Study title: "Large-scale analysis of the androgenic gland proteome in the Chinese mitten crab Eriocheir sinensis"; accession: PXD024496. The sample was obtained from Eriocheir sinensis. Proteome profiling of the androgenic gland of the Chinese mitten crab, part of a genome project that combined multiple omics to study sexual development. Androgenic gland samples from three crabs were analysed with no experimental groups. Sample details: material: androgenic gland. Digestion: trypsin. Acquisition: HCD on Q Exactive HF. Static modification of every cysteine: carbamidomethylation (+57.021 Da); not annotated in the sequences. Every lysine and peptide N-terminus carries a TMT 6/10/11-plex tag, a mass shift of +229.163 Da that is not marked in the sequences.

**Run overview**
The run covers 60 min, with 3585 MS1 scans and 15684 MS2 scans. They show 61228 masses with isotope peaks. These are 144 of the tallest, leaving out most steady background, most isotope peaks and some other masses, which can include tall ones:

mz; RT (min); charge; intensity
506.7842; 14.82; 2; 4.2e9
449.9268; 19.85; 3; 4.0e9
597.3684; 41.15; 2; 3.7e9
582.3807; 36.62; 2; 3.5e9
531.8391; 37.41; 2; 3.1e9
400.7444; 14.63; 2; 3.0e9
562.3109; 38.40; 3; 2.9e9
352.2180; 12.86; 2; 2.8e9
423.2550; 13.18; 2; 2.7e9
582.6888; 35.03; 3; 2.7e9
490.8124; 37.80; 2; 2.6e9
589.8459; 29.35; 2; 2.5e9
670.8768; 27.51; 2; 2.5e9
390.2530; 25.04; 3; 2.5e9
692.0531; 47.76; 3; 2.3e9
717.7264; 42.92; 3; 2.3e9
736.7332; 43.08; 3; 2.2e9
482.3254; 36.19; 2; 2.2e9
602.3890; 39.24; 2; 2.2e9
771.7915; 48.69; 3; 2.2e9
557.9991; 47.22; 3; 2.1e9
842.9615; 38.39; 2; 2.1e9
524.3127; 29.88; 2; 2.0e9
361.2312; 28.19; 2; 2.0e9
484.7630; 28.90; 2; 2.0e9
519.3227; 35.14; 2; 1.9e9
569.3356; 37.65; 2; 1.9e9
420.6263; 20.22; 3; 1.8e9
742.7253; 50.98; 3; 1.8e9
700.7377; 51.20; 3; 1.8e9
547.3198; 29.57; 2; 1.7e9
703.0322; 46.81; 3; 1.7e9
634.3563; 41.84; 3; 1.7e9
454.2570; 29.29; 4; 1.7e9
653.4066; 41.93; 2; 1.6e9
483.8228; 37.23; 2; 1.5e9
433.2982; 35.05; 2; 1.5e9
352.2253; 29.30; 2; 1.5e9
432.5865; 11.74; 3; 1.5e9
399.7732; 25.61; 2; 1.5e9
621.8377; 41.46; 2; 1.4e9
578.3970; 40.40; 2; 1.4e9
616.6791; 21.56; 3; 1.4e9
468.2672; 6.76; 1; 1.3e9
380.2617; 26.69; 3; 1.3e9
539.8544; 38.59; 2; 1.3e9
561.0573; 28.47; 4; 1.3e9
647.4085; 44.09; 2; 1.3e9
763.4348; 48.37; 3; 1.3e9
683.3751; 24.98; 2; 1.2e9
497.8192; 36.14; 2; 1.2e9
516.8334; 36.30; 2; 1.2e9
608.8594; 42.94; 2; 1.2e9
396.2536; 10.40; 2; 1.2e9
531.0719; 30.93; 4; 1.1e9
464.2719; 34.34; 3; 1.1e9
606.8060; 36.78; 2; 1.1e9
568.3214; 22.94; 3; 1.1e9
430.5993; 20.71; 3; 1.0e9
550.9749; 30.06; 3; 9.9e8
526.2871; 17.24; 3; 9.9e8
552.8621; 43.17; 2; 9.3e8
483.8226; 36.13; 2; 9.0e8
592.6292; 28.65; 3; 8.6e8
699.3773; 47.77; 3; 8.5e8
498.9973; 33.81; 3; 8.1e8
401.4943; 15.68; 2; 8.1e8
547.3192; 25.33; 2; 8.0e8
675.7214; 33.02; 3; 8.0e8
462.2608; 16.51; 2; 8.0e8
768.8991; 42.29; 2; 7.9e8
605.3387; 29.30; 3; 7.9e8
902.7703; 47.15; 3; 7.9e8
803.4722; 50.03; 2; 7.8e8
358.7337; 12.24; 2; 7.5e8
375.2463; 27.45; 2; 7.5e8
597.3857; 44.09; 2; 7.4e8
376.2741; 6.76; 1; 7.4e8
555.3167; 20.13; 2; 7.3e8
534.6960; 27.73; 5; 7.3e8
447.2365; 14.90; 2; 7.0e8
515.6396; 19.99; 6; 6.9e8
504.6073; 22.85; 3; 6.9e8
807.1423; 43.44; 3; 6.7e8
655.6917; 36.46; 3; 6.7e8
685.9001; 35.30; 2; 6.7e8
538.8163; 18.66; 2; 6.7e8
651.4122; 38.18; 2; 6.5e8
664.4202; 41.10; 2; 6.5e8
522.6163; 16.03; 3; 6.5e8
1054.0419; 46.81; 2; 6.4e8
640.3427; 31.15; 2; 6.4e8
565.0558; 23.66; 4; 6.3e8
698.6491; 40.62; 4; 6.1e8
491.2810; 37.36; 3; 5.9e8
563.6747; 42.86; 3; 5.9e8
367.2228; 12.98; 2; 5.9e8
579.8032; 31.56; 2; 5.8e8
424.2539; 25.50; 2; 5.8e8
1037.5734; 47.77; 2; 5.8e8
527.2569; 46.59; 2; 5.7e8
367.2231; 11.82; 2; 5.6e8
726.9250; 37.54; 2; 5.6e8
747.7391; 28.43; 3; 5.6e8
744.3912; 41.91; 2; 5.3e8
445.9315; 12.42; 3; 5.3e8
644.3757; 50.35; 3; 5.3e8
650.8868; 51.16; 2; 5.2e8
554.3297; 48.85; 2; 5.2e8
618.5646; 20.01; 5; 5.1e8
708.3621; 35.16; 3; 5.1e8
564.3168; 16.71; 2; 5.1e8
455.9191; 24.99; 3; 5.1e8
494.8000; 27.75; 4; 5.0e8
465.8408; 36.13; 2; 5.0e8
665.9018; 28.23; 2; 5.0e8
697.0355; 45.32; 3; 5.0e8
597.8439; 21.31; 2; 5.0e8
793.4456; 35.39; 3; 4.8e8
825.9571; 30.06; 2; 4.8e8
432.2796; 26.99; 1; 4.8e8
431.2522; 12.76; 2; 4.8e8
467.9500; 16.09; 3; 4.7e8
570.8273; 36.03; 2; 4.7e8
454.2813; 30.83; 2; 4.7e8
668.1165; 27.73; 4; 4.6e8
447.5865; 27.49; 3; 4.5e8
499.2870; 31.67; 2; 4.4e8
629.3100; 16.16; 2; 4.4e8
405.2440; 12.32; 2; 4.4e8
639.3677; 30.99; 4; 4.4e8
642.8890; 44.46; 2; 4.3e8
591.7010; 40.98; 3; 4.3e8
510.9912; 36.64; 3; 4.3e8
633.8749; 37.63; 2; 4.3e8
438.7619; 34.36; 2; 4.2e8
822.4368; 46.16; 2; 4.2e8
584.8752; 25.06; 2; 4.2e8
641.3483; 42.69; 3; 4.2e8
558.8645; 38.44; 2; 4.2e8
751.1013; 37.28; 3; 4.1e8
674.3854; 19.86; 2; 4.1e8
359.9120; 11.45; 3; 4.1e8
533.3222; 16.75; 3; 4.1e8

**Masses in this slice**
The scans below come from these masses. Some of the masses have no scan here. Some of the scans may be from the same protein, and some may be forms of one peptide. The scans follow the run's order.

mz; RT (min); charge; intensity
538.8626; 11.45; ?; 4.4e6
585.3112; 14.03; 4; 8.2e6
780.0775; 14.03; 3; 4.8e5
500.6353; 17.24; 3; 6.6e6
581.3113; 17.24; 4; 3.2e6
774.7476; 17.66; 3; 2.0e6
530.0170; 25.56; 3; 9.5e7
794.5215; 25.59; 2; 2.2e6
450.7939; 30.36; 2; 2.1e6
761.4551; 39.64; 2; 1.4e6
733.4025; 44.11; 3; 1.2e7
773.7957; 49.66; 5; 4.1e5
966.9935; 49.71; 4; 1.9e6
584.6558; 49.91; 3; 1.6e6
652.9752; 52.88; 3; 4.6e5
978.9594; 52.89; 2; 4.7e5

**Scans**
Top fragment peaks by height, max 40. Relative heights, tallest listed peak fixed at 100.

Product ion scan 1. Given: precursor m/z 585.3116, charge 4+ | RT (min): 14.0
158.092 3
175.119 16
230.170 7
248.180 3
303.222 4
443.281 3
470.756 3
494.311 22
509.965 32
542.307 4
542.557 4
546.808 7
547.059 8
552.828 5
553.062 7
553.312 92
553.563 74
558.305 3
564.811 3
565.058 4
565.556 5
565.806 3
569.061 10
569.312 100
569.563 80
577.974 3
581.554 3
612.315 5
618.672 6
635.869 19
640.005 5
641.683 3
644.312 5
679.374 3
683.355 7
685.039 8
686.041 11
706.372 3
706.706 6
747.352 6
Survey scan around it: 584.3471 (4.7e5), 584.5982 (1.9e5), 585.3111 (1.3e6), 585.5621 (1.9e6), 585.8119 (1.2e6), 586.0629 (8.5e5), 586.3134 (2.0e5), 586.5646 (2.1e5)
Best candidate: TM(+15.99)M(+15.99)GETRPADSKPGTIR
Confidence in the match: probable
Protein: Nucleoside diphosphate kinase (E7CHR6, Eriocheir sinensis)
Fragment matches: y1 175.12, y7++ 494.31, y10++ 635.87, y12+++ 509.97, y1-NH3 158.09, b5-CH4SO 747.35, a1 303.22, parent-CH4SO++++ 569.31, cleaved tag 230.17, parent-CH4SO++++ M+1 569.56

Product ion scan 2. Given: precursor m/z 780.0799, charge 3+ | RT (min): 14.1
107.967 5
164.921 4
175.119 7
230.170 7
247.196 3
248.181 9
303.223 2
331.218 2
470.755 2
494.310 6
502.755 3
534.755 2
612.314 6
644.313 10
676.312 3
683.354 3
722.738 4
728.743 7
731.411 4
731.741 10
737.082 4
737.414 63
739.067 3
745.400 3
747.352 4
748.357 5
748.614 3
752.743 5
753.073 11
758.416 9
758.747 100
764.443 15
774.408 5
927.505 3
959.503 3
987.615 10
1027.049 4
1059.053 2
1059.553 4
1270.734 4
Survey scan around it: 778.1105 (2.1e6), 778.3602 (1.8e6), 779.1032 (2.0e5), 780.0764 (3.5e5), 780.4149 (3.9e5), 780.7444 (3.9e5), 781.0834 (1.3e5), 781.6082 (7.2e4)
Best candidate: TM(+15.99)M(+15.99)GETRPADSKPGTIR
Confidence in the match: probable
Protein: Nucleoside diphosphate kinase (E7CHR6, Eriocheir sinensis)
Fragment matches: y1 175.12, y7 987.62, y7++ 494.31, y10 1270.73, y12++ 764.44, b1 331.22, b7++ 534.76, b10++ 676.31, b5-CH4SO 747.35, a1 303.22, parent-CH4SO+++ 758.75, parent-NH3+++ 774.41, cleaved tag 230.17

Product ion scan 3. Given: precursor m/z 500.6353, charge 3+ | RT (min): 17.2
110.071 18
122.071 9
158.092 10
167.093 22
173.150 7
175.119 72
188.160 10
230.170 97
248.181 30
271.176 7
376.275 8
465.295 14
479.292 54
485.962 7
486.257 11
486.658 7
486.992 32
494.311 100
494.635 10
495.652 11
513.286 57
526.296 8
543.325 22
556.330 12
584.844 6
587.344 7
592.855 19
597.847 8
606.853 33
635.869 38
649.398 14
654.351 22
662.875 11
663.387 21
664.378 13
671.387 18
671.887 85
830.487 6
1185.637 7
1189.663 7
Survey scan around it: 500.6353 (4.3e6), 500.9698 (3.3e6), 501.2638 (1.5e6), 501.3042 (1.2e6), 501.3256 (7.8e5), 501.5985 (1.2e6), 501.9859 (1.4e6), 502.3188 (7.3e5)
Best candidate: PADSKPGTIR
Confidence in the match: secure
Protein: Nucleoside diphosphate kinase (E7CHR6, Eriocheir sinensis)
Fragment matches: y1 175.12, y5 543.33, y7++ 494.31, y9++ 587.34, b3 513.29, b5++ 479.29, b7++ 556.33, b8++ 606.85, y1-NH3 158.09, y2-NH3 271.18, y5-NH3 526.30, b8-H2O++ 597.85, parent-H2O+++ 494.64, cleaved tag 230.17

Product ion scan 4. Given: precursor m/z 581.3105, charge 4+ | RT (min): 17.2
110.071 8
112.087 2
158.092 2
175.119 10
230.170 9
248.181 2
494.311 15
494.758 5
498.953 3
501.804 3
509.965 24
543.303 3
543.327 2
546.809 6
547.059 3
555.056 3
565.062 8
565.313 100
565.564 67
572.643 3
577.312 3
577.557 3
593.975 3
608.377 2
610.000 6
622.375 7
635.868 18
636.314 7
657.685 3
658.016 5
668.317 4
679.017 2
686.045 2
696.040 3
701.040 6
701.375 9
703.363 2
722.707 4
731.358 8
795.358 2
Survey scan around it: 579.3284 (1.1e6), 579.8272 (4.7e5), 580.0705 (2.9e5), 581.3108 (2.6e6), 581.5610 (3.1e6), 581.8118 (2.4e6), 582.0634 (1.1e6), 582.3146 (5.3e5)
Best candidate: TM(+15.99)MGETRPADSKPGTIR
Confidence in the match: outside chance
Could also be: TMM(+15.99)GETRPADSKPGTIR, outside chance
The fragments leave the site open.
Protein: Nucleoside diphosphate kinase (E7CHR6, Eriocheir sinensis), if the peptide is right
Fragment matches (top candidate): y1 175.12, y5 543.33, y7++ 494.31, y10++ 635.87, y12+++ 509.97, b5 795.36, b10++ 668.32, b12+++ 593.98, b15+++ 679.02, y1-NH3 158.09, b5-CH4SO 731.36, parent-CH4SO++++ 565.31, imm(R-NH3) 112.09, cleaved tag 230.17, parent-CH4SO++++ M+1 565.56

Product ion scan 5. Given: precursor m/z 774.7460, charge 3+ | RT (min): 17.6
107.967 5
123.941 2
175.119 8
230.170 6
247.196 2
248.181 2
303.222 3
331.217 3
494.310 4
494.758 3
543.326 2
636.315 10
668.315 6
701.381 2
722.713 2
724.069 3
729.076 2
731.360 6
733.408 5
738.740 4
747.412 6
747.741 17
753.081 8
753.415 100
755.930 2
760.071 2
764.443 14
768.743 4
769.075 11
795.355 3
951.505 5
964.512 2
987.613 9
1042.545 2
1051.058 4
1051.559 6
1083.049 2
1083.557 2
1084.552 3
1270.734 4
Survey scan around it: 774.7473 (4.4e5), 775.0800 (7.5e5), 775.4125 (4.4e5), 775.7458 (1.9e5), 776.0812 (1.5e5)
Best candidate: TM(+15.99)MGETRPADSKPGTIR
Confidence in the match: uncertain
Could also be: TMM(+15.99)GETRPADSKPGTIR, uncertain
The fragments leave the site open.
Protein: Nucleoside diphosphate kinase (E7CHR6, Eriocheir sinensis)
Fragment matches (top candidate): y1 175.12, y5 543.33, y7 987.61, y7++ 494.31, y10 1270.73, y12++ 764.44, b1 331.22, b5 795.36, b10++ 668.32, y12-NH3++ 755.93, b5-CH4SO 731.36, a1 303.22, parent-CH4SO+++ 753.42, parent-H2O+++ 768.74, parent-NH3+++ 769.08, cleaved tag 230.17

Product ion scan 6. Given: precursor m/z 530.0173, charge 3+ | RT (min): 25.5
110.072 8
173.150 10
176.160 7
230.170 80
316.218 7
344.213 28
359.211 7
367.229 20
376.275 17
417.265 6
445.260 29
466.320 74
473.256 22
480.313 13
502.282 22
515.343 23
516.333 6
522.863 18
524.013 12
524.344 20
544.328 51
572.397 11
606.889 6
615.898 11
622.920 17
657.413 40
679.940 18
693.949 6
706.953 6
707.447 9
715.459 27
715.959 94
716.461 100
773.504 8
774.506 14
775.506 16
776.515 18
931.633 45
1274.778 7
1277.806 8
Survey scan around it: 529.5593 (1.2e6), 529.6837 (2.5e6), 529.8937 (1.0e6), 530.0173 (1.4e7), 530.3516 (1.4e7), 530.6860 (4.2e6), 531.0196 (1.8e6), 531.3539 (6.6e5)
Best candidate: NTVIPTKK
Confidence in the match: secure
Protein: Heat shock protein 70 (HSP70, A0AAF0Z394, Eriocheir sinensis)
Fragment matches: y1 376.28, y4 931.63, y4++ 466.32, y5++ 522.86, y6++ 572.40, y7++ 622.92, b1 344.21, b2 445.26, b3 544.33, b4 657.41, b7++ 606.89, a1 316.22, a2 417.27, a3 516.33, parent-H2O+++ 524.01, parent-NH3+++ 524.34, cleaved tag 230.17

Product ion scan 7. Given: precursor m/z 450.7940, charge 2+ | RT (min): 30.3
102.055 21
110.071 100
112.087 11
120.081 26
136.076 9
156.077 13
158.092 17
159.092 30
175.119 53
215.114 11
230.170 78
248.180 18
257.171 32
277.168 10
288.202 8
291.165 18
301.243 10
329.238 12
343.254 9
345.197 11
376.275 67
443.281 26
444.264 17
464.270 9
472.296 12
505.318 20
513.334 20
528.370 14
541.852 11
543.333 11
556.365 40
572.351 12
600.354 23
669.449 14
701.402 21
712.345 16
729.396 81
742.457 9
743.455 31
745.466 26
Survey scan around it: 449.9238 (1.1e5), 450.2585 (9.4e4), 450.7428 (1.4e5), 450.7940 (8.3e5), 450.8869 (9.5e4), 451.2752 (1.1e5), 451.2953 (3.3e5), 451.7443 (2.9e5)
Best candidate: GVGLIGR
Confidence in the match: uncertain
Could also be: VGGLIGR, outside chance
The peaks leave doubt about the order of one residue pair.
Protein: Cuticular protein 15 (CP15, A0A0B5JJY9, Eriocheir sinensis), if the peptide is right
Fragment matches (top candidate): y1 175.12, b3 443.28, b4 556.37, b5 669.45, y1-NH3 158.09, y2-NH3 215.11, a4 528.37, imm(R-NH3) 112.09, cleaved tag 230.17

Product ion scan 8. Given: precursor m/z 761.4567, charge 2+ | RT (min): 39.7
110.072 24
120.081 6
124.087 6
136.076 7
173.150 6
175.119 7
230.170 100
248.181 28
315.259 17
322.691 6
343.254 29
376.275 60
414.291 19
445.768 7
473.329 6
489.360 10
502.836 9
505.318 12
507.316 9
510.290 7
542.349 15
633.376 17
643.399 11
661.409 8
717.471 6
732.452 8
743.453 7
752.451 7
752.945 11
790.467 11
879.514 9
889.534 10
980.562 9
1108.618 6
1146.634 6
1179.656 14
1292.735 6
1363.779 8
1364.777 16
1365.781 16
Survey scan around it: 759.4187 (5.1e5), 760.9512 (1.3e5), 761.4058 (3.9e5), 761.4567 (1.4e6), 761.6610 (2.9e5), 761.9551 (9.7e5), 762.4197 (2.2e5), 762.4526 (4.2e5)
Best candidate: LAQTFVQEK
Confidence in the match: secure
Protein: MuRF1 (A0AAU7YU77, Eriocheir sinensis)
Fragment matches: y1 376.28, y2 505.32, y3 633.38, y4 732.45, y5 879.51, y6 980.56, y7 1108.62, y8 1179.66, b1 343.25, b2 414.29, b3 542.35, b4 643.40, b5 790.47, b6 889.53, b8 1146.63, a1 315.26, parent-H2O++ 752.45, parent-NH3++ 752.95, imm(F) 120.08, cleaved tag 230.17

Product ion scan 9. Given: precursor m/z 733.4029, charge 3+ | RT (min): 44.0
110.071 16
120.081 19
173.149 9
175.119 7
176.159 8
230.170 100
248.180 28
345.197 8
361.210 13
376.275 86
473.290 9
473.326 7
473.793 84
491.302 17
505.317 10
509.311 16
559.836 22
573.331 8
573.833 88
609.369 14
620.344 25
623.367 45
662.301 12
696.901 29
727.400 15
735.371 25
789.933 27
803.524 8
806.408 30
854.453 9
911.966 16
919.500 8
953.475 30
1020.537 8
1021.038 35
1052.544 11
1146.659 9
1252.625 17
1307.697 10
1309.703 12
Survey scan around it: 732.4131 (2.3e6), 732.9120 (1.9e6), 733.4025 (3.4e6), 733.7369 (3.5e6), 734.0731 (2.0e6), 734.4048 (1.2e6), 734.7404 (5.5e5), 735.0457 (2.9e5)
Best candidate: MIKDAEVFADEDK
Confidence in the match: secure
Protein: Heat shock protein 70 (HSP70, A0AAF0Z394, Eriocheir sinensis)
Fragment matches: y1 376.28, y2 491.30, y3 620.34, y4 735.37, y5 806.41, y6 953.48, y7 1052.54, y9 1252.63, y12++ 919.50, b1 361.21, b4++ 473.79, b5++ 509.31, b6 1146.66, b6++ 573.83, b7++ 623.37, b8++ 696.90, b10++ 789.93, b11++ 854.45, b12++ 911.97, y2-H2O 473.29, parent-H2O+++ 727.40, imm(F) 120.08, cleaved tag 230.17

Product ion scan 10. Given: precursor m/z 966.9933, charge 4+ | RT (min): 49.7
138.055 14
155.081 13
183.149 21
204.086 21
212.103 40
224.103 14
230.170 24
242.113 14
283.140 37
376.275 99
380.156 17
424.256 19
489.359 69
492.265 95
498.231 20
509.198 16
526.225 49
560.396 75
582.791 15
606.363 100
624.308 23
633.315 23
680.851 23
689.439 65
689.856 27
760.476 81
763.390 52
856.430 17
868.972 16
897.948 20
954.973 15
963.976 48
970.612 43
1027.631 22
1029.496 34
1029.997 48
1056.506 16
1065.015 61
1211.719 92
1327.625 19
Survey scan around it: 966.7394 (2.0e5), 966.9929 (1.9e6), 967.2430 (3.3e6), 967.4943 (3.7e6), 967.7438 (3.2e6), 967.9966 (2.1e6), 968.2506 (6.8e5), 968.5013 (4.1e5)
Best candidate: FN(+0.98)GGGHLNHTIFWTNMAPNAGGEPSGPIAEAIK
Confidence in the match: probable
Protein: superoxide dismutase (MnSOD, I6LKW8, Eriocheir sinensis)
Fragment matches: y1 376.28, y2 489.36, y3 560.40, y4 689.44, y5 760.48, y7 970.61, y8 1027.63, y10 1211.72, y10++ 606.36, y16++ 868.97, b2 492.27, b9++ 582.79, b10++ 633.32, b11++ 689.86, b12++ 763.39, b13++ 856.43, b15++ 963.98, b16++ 1029.50, b17++ 1065.02, b23++ 1327.63, b10-H2O++ 624.31, b11-H2O++ 680.85, b14-H2O++ 897.95, b15-H2O++ 954.97, b17-NH3++ 1056.51, internal-GP 155.08, internal-PN 212.10, internal-PSG-H2O 224.10, internal-PSG 242.11, internal-APN 283.14, internal-PNAGGE 526.23, cleaved tag 230.17, b16++ M+1 1030.00

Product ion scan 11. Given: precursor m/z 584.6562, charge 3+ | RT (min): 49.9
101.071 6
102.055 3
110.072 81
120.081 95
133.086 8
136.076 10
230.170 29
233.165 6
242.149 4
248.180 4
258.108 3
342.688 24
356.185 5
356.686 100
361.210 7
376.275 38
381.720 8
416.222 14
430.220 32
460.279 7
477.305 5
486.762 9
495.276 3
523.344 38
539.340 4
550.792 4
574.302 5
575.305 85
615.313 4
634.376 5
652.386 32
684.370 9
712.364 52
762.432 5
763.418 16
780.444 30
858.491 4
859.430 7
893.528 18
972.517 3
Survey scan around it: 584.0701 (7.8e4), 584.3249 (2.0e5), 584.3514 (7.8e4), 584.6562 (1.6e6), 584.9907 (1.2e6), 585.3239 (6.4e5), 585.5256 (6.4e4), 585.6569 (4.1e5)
Best candidate: MVN(+0.98)HFLQEFK
Confidence in the match: secure
Protein: Heat shock 70 kDa protein cognate 4 (HSP70, B5AMI7, Eriocheir sinensis)
Fragment matches: y1 376.28, y2 523.34, y3 652.39, y4 780.44, y5 893.53, b1 361.21, b2 460.28, b3 575.31, b4 712.36, b4++ 356.69, b5 859.43, b5++ 430.22, b6 972.52, b6++ 486.76, b7++ 550.79, b8++ 615.31, y3-H2O 634.38, y4-H2O 762.43, y4-NH3 763.42, y4-H2O++ 381.72, a4 684.37, internal-LQ 242.15, internal-QE 258.11, imm(Q) 101.07, imm(E) 102.06, imm(H) 110.07, imm(F) 120.08, cleaved tag 230.17

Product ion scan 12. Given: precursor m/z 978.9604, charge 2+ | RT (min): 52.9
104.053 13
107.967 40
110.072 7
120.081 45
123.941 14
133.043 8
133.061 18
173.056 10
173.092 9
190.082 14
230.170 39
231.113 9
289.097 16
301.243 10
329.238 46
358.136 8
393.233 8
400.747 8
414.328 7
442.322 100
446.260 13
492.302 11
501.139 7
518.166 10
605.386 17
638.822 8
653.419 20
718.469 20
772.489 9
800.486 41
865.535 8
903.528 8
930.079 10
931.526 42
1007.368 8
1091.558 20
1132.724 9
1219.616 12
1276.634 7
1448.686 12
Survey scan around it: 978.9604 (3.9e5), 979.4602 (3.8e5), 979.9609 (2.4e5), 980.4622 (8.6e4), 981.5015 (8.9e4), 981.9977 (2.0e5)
Best candidate: VIPNFMCQGGDFTAGN
Confidence in the match: secure
Protein: Peptidyl-prolyl cis-trans isomerase (F5ANJ0, Eriocheir sinensis)
Fragment matches: y1 133.06, y2 190.08, b1 329.24, b2 442.32, b4 653.42, b5 800.49, b6 931.53, b7 1091.56, b8 1219.62, b9 1276.63, b11 1448.69, y2-NH3 173.06, a1 301.24, a2 414.33, a5 772.49, a6 903.53, internal-TA 173.09, internal-CQ 289.10, internal-QGGD 358.14, imm(M) 104.05, imm(F) 120.08, imm(C(cam)) 133.04, cleaved tag 230.17

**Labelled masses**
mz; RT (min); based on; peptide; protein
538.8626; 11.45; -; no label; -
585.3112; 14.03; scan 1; TM(+15.99)M(+15.99)GETRPADSKPGTIR; Nucleoside diphosphate kinase (E7CHR6)
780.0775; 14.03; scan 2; TM(+15.99)M(+15.99)GETRPADSKPGTIR; Nucleoside diphosphate kinase (E7CHR6)
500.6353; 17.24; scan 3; PADSKPGTIR; Nucleoside diphosphate kinase (E7CHR6)
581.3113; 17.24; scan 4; TM(+15.99)MGETRPADSKPGTIR (only a guess); Nucleoside diphosphate kinase (E7CHR6), if the peptide is right
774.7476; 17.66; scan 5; TM(+15.99)MGETRPADSKPGTIR (site uncertain); Nucleoside diphosphate kinase (E7CHR6)
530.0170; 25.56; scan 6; NTVIPTKK; HSP70
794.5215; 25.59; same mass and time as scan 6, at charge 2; NTVIPTKK; HSP70
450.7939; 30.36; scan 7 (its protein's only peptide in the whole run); GVGLIGR (uncertain); CP15, if the peptide is right (rests on one peptide)
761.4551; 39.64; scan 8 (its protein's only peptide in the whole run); LAQTFVQEK; MuRF1 (A0AAU7YU77) (rests on one peptide)
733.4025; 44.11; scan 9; MIKDAEVFADEDK; HSP70
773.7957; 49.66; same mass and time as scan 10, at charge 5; FN(+0.98)GGGHLNHTIFWTNMAPNAGGEPSGPIAEAIK; MnSOD
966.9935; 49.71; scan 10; FN(+0.98)GGGHLNHTIFWTNMAPNAGGEPSGPIAEAIK; MnSOD
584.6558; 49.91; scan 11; MVN(+0.98)HFLQEFK; HSP70
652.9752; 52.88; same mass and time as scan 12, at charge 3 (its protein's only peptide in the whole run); VIPNFMCQGGDFTAGN; Peptidyl-prolyl cis-trans isomerase (F5ANJ0) (rests on one peptide)
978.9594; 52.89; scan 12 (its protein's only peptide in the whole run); VIPNFMCQGGDFTAGN; Peptidyl-prolyl cis-trans isomerase (F5ANJ0) (rests on one peptide)

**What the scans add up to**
- Scans 1, 2, 3 and 5: 2 peptides of Nucleoside diphosphate kinase (E7CHR6, Eriocheir sinensis). These scans cover residues 88-104 of its 151 residues. Scan 4 may belong here too.
- Scans 6 and 9: 2 peptides of Heat shock protein 70 (HSP70, A0AAF0Z394, Eriocheir sinensis). These scans cover residues 439-446 and 540-552 of its 654 residues.